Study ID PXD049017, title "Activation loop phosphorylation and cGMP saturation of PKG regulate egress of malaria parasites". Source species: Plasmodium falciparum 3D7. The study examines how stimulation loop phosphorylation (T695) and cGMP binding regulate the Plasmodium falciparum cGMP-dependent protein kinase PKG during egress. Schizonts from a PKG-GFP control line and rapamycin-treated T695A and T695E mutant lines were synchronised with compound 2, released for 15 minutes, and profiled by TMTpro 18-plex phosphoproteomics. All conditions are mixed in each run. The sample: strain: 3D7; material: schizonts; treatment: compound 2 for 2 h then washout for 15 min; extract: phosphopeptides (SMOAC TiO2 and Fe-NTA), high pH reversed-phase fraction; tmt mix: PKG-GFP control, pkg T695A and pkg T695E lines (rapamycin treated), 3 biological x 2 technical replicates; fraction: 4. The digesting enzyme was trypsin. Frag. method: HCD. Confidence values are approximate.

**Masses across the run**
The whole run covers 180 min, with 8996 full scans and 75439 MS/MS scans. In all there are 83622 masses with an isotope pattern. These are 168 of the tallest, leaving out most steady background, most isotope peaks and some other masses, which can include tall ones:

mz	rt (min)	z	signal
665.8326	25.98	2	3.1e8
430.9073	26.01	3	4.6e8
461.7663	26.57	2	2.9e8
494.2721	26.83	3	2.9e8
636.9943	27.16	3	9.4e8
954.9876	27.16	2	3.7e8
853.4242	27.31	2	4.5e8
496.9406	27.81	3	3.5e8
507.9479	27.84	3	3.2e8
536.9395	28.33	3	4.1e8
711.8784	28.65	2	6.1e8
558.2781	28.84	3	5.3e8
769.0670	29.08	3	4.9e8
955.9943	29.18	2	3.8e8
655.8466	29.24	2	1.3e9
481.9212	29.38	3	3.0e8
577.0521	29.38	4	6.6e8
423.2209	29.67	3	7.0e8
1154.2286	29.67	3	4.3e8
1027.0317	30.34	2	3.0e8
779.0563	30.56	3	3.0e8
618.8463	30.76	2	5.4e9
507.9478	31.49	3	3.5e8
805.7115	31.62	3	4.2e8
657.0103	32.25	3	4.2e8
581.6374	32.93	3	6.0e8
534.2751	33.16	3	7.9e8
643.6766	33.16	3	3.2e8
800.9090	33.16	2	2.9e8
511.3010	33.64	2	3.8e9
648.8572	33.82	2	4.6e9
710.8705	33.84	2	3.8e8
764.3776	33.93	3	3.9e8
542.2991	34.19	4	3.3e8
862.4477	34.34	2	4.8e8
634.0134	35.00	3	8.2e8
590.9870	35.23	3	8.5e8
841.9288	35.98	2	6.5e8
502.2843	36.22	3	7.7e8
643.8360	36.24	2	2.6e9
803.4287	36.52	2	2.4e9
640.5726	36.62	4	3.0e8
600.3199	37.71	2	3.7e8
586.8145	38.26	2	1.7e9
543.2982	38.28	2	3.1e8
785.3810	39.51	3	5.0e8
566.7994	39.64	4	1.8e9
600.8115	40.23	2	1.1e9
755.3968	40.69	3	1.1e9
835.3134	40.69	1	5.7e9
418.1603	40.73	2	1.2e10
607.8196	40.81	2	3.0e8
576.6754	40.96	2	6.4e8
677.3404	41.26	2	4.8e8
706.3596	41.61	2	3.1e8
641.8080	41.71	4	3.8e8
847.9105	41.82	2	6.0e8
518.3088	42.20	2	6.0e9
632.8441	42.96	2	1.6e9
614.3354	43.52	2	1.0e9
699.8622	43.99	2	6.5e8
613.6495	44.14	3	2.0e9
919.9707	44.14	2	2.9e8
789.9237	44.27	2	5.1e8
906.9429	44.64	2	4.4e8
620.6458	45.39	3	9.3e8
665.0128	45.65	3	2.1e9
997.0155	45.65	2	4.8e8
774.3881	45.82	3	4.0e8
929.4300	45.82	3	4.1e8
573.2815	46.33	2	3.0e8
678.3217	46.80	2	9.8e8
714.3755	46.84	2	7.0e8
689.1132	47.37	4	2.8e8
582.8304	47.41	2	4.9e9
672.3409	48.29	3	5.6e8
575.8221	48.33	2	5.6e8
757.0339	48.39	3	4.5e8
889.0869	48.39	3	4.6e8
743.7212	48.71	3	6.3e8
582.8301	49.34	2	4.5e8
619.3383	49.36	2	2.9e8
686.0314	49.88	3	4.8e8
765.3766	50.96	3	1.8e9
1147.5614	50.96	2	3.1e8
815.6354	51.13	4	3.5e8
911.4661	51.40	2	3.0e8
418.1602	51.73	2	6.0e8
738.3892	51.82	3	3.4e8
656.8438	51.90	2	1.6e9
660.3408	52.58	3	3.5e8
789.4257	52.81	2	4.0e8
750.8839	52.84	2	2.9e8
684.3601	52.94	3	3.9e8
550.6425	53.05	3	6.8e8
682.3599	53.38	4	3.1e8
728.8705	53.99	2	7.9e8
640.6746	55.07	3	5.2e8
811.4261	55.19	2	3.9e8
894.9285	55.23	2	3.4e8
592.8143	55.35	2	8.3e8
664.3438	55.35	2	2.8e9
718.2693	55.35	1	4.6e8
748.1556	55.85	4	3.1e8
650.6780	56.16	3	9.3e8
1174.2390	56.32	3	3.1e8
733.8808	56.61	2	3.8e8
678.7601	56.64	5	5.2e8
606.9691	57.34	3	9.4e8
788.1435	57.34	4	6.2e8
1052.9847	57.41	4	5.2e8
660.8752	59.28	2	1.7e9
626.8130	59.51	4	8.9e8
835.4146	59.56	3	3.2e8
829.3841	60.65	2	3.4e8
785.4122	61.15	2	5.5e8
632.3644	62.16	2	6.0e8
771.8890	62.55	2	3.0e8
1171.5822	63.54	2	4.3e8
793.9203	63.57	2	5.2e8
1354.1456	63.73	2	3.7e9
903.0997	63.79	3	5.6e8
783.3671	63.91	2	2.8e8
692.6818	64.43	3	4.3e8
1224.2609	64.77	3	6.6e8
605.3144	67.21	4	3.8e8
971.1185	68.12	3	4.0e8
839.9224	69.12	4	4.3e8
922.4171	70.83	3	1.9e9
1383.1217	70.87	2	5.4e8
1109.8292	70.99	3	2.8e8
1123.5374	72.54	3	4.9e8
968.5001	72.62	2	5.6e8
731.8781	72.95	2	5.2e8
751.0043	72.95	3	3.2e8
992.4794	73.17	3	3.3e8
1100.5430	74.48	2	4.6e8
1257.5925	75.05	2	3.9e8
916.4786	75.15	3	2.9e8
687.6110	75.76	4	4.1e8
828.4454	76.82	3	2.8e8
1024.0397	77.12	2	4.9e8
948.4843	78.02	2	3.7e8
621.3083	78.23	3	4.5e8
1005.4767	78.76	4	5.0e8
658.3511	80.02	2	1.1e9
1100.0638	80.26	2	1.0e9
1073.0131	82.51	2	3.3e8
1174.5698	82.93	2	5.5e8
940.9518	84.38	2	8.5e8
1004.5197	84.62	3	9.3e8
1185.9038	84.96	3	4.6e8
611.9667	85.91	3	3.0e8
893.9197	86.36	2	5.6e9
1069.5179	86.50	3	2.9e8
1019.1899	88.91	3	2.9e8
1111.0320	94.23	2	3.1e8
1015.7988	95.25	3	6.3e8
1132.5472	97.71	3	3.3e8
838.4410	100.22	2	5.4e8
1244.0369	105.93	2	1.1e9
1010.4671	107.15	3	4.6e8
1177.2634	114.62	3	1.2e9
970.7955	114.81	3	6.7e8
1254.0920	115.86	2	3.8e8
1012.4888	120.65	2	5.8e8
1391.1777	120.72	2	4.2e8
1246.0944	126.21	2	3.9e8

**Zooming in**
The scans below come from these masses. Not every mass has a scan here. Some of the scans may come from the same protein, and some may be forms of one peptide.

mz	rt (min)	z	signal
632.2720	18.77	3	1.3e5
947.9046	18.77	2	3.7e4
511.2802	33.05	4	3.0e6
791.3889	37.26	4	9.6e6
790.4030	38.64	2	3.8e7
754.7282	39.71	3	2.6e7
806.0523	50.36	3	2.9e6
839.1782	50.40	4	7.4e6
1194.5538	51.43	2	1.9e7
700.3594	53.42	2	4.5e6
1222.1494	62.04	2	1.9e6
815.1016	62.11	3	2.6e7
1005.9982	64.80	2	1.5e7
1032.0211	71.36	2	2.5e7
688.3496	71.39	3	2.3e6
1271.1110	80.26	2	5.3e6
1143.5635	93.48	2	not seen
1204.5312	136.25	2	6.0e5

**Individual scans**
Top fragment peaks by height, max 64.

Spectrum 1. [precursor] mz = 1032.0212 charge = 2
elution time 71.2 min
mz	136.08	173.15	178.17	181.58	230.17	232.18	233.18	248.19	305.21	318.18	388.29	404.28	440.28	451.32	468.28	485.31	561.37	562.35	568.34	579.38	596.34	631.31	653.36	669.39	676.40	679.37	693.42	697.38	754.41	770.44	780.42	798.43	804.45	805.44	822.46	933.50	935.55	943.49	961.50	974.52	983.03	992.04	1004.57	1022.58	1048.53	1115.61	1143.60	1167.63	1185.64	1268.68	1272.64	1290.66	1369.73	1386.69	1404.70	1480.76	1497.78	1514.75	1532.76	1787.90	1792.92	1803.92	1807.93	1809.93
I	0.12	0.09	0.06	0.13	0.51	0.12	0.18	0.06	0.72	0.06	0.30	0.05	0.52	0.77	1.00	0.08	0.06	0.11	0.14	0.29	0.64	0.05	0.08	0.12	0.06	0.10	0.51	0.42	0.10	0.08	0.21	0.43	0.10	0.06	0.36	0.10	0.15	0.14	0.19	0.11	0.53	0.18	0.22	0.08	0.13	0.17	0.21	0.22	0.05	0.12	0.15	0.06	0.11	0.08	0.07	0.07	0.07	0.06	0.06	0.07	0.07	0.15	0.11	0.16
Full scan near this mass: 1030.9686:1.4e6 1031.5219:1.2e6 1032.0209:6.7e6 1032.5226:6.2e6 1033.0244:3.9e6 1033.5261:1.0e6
Peak identities:
136.08	Y immonium
305.21	intact tag
440.28	a1
451.32	y1
468.28	b1
561.37	y2-H2O
562.35	y2-NH3
568.34	a2
579.38	y2
596.34	b2
669.39	a3
676.40	y3-NH3
679.37	b3-H2O
693.42	y3
697.38	b3
770.44	a4
780.42	b4-H2O
798.43	b4
804.45	y4-H2O
805.44	y4-NH3
822.46	y4
933.50	a5
935.55	y5
943.49	b5-H2O
961.50	b5
983.03	precursor-H3PO4 2+
1004.57	y6-H3PO4
1143.60	b7-H3PO4
1167.63	y7-H3PO4
1268.68	y8-H3PO4
1272.64	b8-H3PO4
1369.73	y9-H3PO4
1386.69	b9-H3PO4
1497.78	y10-H3PO4
1514.75	b10-H3PO4
Suggested sequence: [+304.2071]-YQTTYS[+79.9663]IENQK[+304.2071]
Assignment confidence: very high, 99%
Protein: Uncharacterized protein (PF3D7_1139800, Q8IHW8)

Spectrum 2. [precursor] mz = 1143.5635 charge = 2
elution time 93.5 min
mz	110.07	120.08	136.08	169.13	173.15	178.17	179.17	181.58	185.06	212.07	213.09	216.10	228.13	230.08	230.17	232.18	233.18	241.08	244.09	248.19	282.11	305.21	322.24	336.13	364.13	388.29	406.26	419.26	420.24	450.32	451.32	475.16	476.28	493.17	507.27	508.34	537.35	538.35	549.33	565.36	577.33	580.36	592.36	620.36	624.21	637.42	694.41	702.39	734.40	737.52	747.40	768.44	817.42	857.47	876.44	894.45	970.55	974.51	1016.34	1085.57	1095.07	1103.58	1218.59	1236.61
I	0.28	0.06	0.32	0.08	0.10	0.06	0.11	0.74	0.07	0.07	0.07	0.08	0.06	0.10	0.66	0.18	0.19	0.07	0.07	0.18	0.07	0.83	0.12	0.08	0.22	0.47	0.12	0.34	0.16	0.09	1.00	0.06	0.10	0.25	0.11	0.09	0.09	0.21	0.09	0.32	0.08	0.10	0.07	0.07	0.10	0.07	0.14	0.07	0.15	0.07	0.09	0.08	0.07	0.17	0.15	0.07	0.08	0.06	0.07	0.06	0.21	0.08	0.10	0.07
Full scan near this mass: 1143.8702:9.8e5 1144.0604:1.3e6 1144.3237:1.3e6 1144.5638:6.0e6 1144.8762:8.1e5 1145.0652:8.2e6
Peak identities:
136.08	Y immonium
305.21	intact tag
419.26	b1
451.32	y1
476.28	b2
549.33	a3
565.36	y2
577.33	b3
694.41	y3
747.40	b5-H3PO4
857.47	y4
876.44	b6-H3PO4
970.55	y5
1085.57	y6
1218.59	b9-H3PO4
Suggested sequence: [+304.2071]-NGTT[+79.9663]SEINDIYENK[+304.2071]
Assignment confidence: low, 50%
Competing matches: [+304.2071]-NGTTS[+79.9663]EINDIYENK[+304.2071], low, 45%
Positional isomers that this scan does not fully resolve.
Protein: Uncharacterized protein (PF3D7_1139800, Q8IHW8)

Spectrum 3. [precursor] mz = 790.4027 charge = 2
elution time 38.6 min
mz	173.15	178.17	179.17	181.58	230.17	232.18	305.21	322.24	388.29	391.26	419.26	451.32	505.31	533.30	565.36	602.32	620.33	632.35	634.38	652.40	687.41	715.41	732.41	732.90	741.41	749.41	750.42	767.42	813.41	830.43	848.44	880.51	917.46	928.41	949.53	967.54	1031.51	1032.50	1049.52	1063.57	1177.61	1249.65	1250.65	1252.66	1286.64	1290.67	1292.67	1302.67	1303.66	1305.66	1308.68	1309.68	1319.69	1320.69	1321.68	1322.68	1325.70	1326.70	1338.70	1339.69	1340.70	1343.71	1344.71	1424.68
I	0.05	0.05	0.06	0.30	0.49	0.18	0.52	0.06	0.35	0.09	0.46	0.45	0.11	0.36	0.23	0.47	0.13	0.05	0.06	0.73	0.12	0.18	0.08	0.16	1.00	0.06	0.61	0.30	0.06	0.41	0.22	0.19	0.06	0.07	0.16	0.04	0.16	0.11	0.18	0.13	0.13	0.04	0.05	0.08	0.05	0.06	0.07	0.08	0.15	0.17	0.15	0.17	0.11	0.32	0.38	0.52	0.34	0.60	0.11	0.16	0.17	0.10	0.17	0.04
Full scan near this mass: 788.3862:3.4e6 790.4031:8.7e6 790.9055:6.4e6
Peak identities:
305.21	intact tag
391.26	a1
419.26	b1
451.32	y1
505.31	a2
533.30	b2
565.36	y2
602.32	b3-H3PO4
634.38	y3-H2O
652.40	y3
715.41	b4-H3PO4
741.41	precursor-H3PO4 2+
749.41	y4-H2O
767.42	y4
830.43	b5-H3PO4
880.51	y5
917.46	b6-H3PO4
928.41	b5
949.53	y6-H3PO4
1031.51	b7-H3PO4
1063.57	y7-H3PO4
Suggested sequence: [+304.2071]-NNS[+79.9663]LDSNK[+304.2071]
Assignment confidence: very high, 99%
Protein: Polyubiquitin binding protein, putative (PF3D7_1363400, A0A5K1K8W0)

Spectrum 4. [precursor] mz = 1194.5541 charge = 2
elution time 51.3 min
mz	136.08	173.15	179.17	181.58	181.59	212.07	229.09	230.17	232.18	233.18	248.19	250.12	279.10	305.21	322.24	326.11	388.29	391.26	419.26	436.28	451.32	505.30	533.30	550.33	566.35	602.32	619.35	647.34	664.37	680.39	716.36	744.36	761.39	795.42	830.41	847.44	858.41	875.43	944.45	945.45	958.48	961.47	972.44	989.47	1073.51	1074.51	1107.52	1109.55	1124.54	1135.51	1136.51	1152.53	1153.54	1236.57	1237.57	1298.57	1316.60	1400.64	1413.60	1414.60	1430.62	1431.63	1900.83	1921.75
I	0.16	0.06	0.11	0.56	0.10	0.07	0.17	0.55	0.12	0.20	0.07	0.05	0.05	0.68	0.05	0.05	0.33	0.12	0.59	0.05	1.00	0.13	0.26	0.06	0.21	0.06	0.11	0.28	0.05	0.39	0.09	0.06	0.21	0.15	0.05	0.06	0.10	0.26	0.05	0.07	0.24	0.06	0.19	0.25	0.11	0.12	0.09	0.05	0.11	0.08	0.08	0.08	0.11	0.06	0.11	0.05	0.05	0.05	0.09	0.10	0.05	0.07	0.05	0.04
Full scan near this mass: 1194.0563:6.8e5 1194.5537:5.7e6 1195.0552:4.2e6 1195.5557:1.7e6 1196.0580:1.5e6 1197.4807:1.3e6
Peak identities:
136.08	Y immonium
229.09	NN internal
279.10	YD internal
305.21	intact tag
391.26	a1
419.26	b1
451.32	y1
505.30	a2
533.30	b2
566.35	y2
619.35	a3
647.34	b3
680.39	y3
744.36	b4-NH3
761.39	b4
795.42	y4
847.44	a5
858.41	b5-NH3
875.43	b5
958.48	y5
961.47	a6
972.44	b6-NH3
989.47	b6
1073.51	y6
1074.51	y6 isotope
1124.54	a7
1135.51	b7-NH3
1136.51	b7-NH3 isotope
1152.53	b7
1153.54	b7 isotope
1236.57	y7
1298.57	b8-NH3
1413.60	b9-NH3
1414.60	b9-NH3 isotope
1430.62	b9
1431.63	b9 isotope
Suggested sequence: [+304.2071]-NNNNNNYYDYDNDK[+304.2071]
Assignment confidence: very high, 99%
Protein: Oocyst capsule protein (PF3D7_0419400, Q8I1P3)

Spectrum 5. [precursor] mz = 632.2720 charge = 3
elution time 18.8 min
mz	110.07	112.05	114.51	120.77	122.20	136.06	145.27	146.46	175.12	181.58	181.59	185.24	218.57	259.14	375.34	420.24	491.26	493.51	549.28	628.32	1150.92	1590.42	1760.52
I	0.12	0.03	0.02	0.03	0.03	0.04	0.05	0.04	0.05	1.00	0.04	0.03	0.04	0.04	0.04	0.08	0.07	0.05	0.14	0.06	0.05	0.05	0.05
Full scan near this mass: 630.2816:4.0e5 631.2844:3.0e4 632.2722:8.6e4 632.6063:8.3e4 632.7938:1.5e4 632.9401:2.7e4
Peak identities:
110.07	H immonium
175.12	y1
259.14	y2-NH3
420.24	b1
491.26	y4
549.28	b2
628.32	y5
Suggested sequence: [+304.2071]-DEHDS[+79.9663]NNAHTNTR
Assignment confidence: high, 90%
Protein: Uncharacterized protein (PF3D7_1139800, Q8IHW8)

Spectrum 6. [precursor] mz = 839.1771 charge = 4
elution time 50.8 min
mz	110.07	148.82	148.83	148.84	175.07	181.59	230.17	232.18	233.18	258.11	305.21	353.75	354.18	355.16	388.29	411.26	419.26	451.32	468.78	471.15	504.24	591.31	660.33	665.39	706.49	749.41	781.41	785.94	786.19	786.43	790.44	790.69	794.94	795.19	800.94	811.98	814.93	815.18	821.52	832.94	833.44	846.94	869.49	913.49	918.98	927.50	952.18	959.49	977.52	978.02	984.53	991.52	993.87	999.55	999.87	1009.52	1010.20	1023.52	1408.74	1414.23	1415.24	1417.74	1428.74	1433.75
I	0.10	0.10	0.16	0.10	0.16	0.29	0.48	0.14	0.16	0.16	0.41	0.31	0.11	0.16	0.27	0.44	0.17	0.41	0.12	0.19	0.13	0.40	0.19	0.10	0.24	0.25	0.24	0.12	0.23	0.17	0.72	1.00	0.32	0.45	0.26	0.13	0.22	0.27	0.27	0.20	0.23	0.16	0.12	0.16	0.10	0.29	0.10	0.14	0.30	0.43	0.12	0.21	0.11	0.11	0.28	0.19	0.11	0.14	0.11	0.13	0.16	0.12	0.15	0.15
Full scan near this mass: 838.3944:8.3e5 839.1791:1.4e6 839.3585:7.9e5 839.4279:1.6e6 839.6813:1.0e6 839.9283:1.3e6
Peak identities: no assignments
Suggested sequence: no reliable match

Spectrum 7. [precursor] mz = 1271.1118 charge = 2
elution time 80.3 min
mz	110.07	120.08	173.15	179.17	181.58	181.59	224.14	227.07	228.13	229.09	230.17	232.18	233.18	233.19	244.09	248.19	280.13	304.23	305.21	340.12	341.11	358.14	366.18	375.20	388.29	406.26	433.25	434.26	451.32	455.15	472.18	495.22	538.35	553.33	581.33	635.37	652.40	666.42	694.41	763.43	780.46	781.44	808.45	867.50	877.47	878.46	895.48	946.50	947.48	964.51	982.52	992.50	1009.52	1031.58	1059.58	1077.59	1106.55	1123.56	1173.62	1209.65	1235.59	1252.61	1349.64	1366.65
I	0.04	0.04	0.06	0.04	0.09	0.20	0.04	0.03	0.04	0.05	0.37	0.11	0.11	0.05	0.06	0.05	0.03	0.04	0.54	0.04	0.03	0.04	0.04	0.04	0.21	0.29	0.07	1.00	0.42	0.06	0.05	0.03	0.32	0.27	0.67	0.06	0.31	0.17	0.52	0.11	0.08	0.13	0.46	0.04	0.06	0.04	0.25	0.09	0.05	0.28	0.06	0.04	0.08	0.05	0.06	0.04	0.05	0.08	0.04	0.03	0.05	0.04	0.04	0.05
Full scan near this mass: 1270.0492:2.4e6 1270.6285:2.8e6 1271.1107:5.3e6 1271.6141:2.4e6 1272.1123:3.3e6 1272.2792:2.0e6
Peak identities:
120.08	F immonium
228.13	LN internal
229.09	NN internal
244.09	NE internal
305.21	intact tag
340.12	NEN-H2O internal
358.14	NEN internal
375.20	FLN internal
406.26	a1
434.26	b1
451.32	y1
472.18	NENN internal
538.35	y2
553.33	a2
581.33	b2
635.37	y3-NH3
652.40	y3
666.42	a3
694.41	b3
763.43	y4-H2O
780.46	a4
781.44	y4
808.45	b4
877.47	b5-H3PO4
878.46	y5-NH3
895.48	y5
964.51	b6-H3PO4
992.50	y6-NH3
1009.52	y6
1077.59	b7-H3PO4
1106.55	y7-NH3
1123.56	y7
1235.59	y8-NH3
1252.61	y8
1349.64	y9-NH3
1366.65	y9
Suggested sequence: [+304.2071]-EFLNS[+79.9663]SINENNNENSK[+304.2071]
Assignment confidence: high, 85%
Competing matches: [+304.2071]-EFLNSS[+79.9663]INENNNENSK[+304.2071], very low, 15%
Positional isomers that this scan does not fully resolve.
Protein: mRNA (guanine-N(7))-methyltransferase (PF3D7_0705000, Q8IC20)

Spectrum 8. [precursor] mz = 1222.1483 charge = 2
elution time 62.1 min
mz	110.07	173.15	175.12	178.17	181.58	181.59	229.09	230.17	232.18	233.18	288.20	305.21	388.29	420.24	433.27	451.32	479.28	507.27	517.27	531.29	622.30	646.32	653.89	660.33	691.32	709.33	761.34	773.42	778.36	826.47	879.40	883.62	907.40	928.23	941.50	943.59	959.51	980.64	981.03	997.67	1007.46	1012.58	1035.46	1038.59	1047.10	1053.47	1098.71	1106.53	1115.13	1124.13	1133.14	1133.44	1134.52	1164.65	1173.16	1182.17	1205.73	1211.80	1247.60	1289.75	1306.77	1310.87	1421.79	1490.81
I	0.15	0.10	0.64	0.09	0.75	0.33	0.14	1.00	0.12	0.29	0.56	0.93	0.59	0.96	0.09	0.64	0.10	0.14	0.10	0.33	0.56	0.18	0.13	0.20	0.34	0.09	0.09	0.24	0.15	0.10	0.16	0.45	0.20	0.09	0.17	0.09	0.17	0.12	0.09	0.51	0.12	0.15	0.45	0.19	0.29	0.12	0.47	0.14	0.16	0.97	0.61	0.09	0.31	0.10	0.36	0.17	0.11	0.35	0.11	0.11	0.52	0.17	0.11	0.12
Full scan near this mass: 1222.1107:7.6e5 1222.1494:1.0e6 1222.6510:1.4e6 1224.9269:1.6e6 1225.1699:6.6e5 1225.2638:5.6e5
Peak identities:
305.21	intact tag
420.24	b1
451.32	y1
479.28	a2
507.27	b2
622.30	b3
691.32	b4-H2O
709.33	b4
778.36	b5-H3PO4
883.62	y2
907.40	b6-H3PO4
980.64	y3-NH3
997.67	y3
1035.46	b7-H3PO4
1098.71	y4
1133.44	b7
1134.52	b8-H3PO4
1173.16	precursor-H3PO4 2+
1211.80	y5
1247.60	b9-H3PO4
1310.87	y6
Suggested sequence: [+304.2071]-DSDSS[+79.9663]EQVLTNK[+304.2071]K[+304.2071]
Assignment confidence: high, 95%
Competing matches: [+304.2071]-DSDS[+79.9663]SEQVLTNK[+304.2071]K[+304.2071], very low, 5%
Positional isomers that this scan does not fully resolve.
Protein: cAMP-dependent protein kinase catalytic subunit (PF3D7_0934800, Q7K6A0)

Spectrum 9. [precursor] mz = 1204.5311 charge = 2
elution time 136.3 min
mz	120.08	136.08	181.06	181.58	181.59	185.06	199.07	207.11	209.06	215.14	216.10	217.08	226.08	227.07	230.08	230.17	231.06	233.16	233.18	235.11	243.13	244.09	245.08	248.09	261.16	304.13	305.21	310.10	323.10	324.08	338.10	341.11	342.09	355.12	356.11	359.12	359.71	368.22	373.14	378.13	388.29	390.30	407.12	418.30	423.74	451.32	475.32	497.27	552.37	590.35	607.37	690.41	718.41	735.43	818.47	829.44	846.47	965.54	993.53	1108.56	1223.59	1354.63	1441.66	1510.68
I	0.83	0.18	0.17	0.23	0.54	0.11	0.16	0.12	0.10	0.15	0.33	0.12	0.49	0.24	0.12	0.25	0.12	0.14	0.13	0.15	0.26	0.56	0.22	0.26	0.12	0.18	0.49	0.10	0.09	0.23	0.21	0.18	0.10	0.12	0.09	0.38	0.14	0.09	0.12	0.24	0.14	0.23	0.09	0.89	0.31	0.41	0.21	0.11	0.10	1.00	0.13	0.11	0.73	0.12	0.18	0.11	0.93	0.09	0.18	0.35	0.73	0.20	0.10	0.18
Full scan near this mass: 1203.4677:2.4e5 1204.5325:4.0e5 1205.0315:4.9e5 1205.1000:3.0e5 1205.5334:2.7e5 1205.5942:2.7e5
Peak identities:
120.08	F immonium
207.11	SF-CO internal
215.14	LE-CO internal
216.10	DQ-CO internal
217.08	ED-CO internal
227.07	ED-H2O internal
230.08	y2-H2O
231.06	y2-NH3
233.16	FL-CO internal
235.11	SF internal
243.13	LE internal
244.09	DQ internal
245.08	ED internal
248.09	y2
261.16	FL internal
305.21	intact tag
355.12	ENE-H2O internal
359.12	y3-H2O
373.14	ENE internal
378.13	FDD internal
390.30	a1
418.30	b1
475.32	b2
590.35	b3
690.41	a4
718.41	b4
818.47	a5
829.44	b5-NH3
846.47	b5
965.54	a6
993.53	b6
1108.56	b7
1223.59	b8
1354.63	b9
1441.66	b10
1510.68	b11-H2O
Suggested sequence: [+304.2071]-LGDQQFDDMSSFLENEDN
Assignment confidence: very high, 99%
Protein: SAM-dependent RNA methyltransferase, putative (PF3D7_1332500, Q8IE03)

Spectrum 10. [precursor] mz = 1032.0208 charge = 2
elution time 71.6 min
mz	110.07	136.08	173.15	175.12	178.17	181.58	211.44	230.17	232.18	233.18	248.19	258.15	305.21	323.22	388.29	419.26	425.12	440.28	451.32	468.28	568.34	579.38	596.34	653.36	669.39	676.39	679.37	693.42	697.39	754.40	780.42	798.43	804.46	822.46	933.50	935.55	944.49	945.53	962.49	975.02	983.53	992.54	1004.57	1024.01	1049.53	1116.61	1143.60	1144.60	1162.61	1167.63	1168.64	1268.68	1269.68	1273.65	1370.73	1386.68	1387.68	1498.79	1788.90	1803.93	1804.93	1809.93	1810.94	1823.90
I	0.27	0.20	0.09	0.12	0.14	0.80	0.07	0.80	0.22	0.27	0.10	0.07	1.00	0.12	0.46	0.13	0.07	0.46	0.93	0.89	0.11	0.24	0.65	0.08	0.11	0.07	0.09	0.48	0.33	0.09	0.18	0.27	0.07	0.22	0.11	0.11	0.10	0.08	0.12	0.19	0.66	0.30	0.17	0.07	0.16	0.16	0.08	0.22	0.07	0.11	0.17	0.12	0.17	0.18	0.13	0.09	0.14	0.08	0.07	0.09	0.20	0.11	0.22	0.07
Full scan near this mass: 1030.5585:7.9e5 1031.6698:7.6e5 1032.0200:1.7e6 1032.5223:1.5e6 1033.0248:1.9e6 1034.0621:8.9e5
The same precursor as scan 1 and at about the same time. Recurring here: that scan's b2, b3, b4, y1, y2, y3, y4 and y5.
Peak identities:
136.08	Y immonium
305.21	intact tag
440.28	a1
451.32	y1
468.28	b1
568.34	a2
579.38	y2
596.34	b2
669.39	a3
676.39	y3-NH3
679.37	b3-H2O
693.42	y3
697.39	b3
780.42	b4-H2O
798.43	b4
804.46	y4-H2O
822.46	y4
935.55	y5
1004.57	y6-H3PO4
1143.60	b7-H3PO4
1167.63	y7-H3PO4
1268.68	y8-H3PO4
1269.68	y8-H3PO4 isotope
1386.68	b9-H3PO4
1387.68	b9-H3PO4 isotope
Suggested sequence: [+304.2071]-YQTTYS[+79.9663]IENQK[+304.2071]
Assignment confidence: very high, 99%
Protein: Uncharacterized protein (PF3D7_1139800, Q8IHW8)

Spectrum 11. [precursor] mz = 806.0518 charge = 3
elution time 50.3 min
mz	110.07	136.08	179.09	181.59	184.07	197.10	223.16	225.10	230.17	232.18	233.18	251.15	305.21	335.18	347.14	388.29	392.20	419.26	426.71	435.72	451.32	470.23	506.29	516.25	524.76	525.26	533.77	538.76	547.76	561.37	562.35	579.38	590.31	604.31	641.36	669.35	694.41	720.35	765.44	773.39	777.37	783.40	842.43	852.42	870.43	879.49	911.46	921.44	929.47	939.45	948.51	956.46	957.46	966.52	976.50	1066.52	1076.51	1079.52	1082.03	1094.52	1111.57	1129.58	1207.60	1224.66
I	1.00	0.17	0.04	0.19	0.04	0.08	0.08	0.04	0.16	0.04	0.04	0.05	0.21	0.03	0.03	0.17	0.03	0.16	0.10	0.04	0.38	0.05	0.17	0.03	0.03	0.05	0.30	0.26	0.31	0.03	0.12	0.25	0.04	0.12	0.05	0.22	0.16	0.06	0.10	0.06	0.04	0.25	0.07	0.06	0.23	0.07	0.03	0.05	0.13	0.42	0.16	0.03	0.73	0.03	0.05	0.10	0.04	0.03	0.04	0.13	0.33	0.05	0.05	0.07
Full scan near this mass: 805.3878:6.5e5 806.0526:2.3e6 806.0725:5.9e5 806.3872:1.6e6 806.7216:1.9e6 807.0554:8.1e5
Peak identities:
110.07	H immonium
136.08	Y immonium
197.10	SH-CO internal
223.16	HI-CO internal
225.10	SH internal
251.15	HI internal
305.21	intact tag
419.26	b1
451.32	y1
506.29	b2
538.76	b7-H2O 2+
547.76	b7 2+
561.37	y2-H2O
562.35	y2-NH3
579.38	y2
604.31	b8 2+
641.36	a3
669.35	b3
694.41	y3
720.35	b10-H3PO4 2+
765.44	y4
773.39	precursor-H3PO4 3+
777.37	b11-H3PO4 2+
783.40	b4
842.43	a5
852.42	b5-H2O
870.43	b5
879.49	y5
929.47	a6
939.45	b6-H2O
948.51	y6-H3PO4
957.46	b6
1066.52	a7
1076.51	b7-H2O
1094.52	b7
1111.57	y7-H3PO4
1207.60	b8
1224.66	y8-H3PO4
Suggested sequence: [+304.2071]-NSYNSSHIYS[+79.9663]NADQK[+304.2071]
Assignment confidence: very high, 99%
Protein: Uncharacterized protein (PF3D7_1139800, Q8IHW8)

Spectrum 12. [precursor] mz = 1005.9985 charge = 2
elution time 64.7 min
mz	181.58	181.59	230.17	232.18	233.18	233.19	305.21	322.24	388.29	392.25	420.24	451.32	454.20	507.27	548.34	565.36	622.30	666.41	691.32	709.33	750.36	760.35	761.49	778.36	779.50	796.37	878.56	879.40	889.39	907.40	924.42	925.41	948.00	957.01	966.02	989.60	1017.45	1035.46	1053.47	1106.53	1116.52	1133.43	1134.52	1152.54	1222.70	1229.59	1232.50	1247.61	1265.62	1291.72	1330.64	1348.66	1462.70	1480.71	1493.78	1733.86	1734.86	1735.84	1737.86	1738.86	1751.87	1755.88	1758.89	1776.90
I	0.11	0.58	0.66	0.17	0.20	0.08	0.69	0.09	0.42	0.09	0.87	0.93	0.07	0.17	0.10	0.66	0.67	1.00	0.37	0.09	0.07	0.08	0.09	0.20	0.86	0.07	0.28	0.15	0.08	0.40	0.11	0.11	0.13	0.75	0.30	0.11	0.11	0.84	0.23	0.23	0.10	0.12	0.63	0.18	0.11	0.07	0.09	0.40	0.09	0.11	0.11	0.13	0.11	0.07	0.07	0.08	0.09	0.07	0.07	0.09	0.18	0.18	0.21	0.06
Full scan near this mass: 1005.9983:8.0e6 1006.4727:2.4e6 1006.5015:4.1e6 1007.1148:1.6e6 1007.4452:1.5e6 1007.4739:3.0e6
Against scan 8, the neutral mass is about 432.30 Da lighter. Shared peaks include that scan's b1, b2, b3, b4, b7 and y1. Shifted by that mass: that scan's y3 to 565.36 (y2 here), y4 to 666.41 (y3 here), y5 to 779.50 (y4 here), y6 to 878.56 (y5 here).
Peak identities:
305.21	intact tag
392.25	a1
420.24	b1
451.32	y1
507.27	b2
548.34	y2-NH3
565.36	y2
622.30	b3
666.41	y3
691.32	b4-H2O
709.33	b4
761.49	y4-H2O
778.36	b5-H3PO4
779.50	y4
878.56	y5
907.40	b6-H3PO4
957.01	precursor-H3PO4 2+
989.60	y6-NH3
1035.46	b7-H3PO4
1133.43	b7
1134.52	b8-H3PO4
1232.50	b8
1247.61	b9-H3PO4
1291.72	y9-H3PO4
1348.66	b10-H3PO4
1462.70	b11-H3PO4
1493.78	y11-H3PO4
Suggested sequence: [+304.2071]-DSDSS[+79.9663]EQVLTNK[+304.2071]
Assignment confidence: moderate, 65%
Competing matches: [+304.2071]-DSDS[+79.9663]SEQVLTNK[+304.2071], very low, 30%
Positional isomers that this scan does not fully resolve.
Protein: cAMP-dependent protein kinase catalytic subunit (PF3D7_0934800, Q7K6A0)

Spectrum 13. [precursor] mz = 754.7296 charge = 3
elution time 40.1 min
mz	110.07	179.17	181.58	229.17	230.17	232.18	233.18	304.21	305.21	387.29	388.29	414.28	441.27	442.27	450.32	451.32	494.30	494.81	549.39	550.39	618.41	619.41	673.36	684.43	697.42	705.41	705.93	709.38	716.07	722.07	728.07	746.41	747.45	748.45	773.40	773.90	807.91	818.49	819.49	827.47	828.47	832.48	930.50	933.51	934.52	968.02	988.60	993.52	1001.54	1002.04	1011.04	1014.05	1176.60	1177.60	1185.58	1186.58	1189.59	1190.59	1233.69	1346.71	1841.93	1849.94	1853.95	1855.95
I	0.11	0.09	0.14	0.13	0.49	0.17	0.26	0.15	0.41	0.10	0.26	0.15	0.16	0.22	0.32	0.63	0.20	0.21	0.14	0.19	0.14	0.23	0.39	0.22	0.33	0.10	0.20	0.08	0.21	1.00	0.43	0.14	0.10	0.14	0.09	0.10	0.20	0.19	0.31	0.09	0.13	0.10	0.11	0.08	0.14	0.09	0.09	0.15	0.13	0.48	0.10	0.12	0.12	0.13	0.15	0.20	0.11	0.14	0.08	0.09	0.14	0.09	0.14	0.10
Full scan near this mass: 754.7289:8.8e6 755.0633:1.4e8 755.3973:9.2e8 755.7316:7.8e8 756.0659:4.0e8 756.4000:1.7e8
Peak identities:
305.21	intact tag
451.32	y1
494.81	y5 2+
722.07	precursor-H3PO4 3+
746.41	a3
832.48	y4
930.50	b4
988.60	y5
1176.60	b6-H3PO4
1177.60	b6-H3PO4 isotope
Suggested sequence: [+304.2071]-LY[+79.9663]IRYT[+79.9663]RSFFK[+304.2071]
Assignment confidence: very low, 15%
Competing matches: [+304.2071]-LY[+79.9663]IRY[+79.9663]TRSFFK[+304.2071], very low, 10%
Positional isomers that this scan does not fully resolve.
Protein: DNA-directed RNA polymerase subunit beta (PF3D7_1134700, Q8II17), if the peptide is right

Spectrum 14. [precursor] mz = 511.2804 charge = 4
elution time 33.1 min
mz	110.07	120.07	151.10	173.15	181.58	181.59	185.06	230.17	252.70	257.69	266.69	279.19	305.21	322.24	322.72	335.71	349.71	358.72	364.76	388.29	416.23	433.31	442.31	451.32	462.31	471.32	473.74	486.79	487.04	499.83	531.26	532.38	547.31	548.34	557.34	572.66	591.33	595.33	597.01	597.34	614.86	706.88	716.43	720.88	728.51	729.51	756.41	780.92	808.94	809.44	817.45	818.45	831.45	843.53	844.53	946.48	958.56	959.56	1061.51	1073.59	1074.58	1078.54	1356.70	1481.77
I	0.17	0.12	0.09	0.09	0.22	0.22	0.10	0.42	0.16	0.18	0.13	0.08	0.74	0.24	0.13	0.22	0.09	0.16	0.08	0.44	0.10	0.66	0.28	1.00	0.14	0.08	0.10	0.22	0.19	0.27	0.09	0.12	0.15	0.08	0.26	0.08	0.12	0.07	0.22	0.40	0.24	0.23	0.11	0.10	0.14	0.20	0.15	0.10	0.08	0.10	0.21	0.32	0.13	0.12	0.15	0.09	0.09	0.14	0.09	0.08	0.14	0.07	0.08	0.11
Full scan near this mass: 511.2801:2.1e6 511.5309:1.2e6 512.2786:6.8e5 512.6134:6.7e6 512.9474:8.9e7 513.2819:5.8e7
Peak identities:
110.07	H immonium
416.23	y4 2+
451.32	y1
473.74	y5 2+
531.26	y6 2+
831.45	y4
946.48	y5
1061.51	y6
Suggested sequence: [+304.2071]-DEK[+304.2071]DDENHK[+304.2071]
Assignment confidence: moderate, 65%
Protein: RAP domain-containing protein (PF3D7_0104600, B9ZSI2), if the peptide is right

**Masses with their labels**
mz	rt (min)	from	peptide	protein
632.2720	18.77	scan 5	[+304.2071]-DEHDS[+79.9663]NNAHTNTR	Uncharacterized protein (Q8IHW8)
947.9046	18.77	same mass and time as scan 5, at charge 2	[+304.2071]-DEHDS[+79.9663]NNAHTNTR	Uncharacterized protein (Q8IHW8)
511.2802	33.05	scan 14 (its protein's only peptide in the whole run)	[+304.2071]-DEK[+304.2071]DDENHK[+304.2071] (uncertain)	RAP domain-containing protein (B9ZSI2), if the peptide is right (rests on one peptide)
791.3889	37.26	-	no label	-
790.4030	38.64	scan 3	[+304.2071]-NNS[+79.9663]LDSNK[+304.2071]	Polyubiquitin binding protein, putative (A0A5K1K8W0)
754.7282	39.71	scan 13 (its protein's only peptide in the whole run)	[+304.2071]-LY[+79.9663]IRYT[+79.9663]RSFFK[+304.2071] (only a guess)	DNA-directed RNA polymerase subunit beta (Q8II17), if the peptide is right (rests on one peptide)
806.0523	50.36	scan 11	[+304.2071]-NSYNSSHIYS[+79.9663]NADQK[+304.2071]	Uncharacterized protein (Q8IHW8)
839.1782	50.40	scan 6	no label	-
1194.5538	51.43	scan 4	[+304.2071]-NNNNNNYYDYDNDK[+304.2071]	Oocyst capsule protein (Q8I1P3)
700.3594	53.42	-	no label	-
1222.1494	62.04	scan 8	[+304.2071]-DSDSS[+79.9663]EQVLTNK[+304.2071]K[+304.2071] (site uncertain)	cAMP-dependent protein kinase catalytic subunit (Q7K6A0)
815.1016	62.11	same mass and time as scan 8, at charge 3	[+304.2071]-DSDSS[+79.9663]EQVLTNK[+304.2071]K[+304.2071] (site uncertain)	cAMP-dependent protein kinase catalytic subunit (Q7K6A0)
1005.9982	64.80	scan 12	[+304.2071]-DSDSS[+79.9663]EQVLTNK[+304.2071] (site uncertain)	cAMP-dependent protein kinase catalytic subunit (Q7K6A0)
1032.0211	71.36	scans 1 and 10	[+304.2071]-YQTTYS[+79.9663]IENQK[+304.2071]	Uncharacterized protein (Q8IHW8)
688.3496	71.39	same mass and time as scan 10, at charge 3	[+304.2071]-YQTTYS[+79.9663]IENQK[+304.2071]	Uncharacterized protein (Q8IHW8)
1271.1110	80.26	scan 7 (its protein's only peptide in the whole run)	[+304.2071]-EFLNS[+79.9663]SINENNNENSK[+304.2071] (site uncertain)	mRNA (guanine-N(7))-methyltransferase (Q8IC20) (rests on one peptide)
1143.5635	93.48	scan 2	[+304.2071]-NGTT[+79.9663]SEINDIYENK[+304.2071] (site uncertain)	Uncharacterized protein (Q8IHW8)
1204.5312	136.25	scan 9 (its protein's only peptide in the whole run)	[+304.2071]-LGDQQFDDMSSFLENEDN	SAM-dependent RNA methyltransferase, putative (Q8IE03) (rests on one peptide)

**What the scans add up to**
- Scans 1, 2, 5, 10 and 11: 4 peptides of Uncharacterized protein (PF3D7_1139800, Q8IHW8). These scans cover residues 609-621, 1151-1164, 1177-1191 and 1948-1958 of its 2213 residues.
- Scans 8 and 12: 2 peptides of cAMP-dependent protein kinase catalytic subunit (PF3D7_0934800, Q7K6A0). These scans cover residues 14-26 of its 342 residues.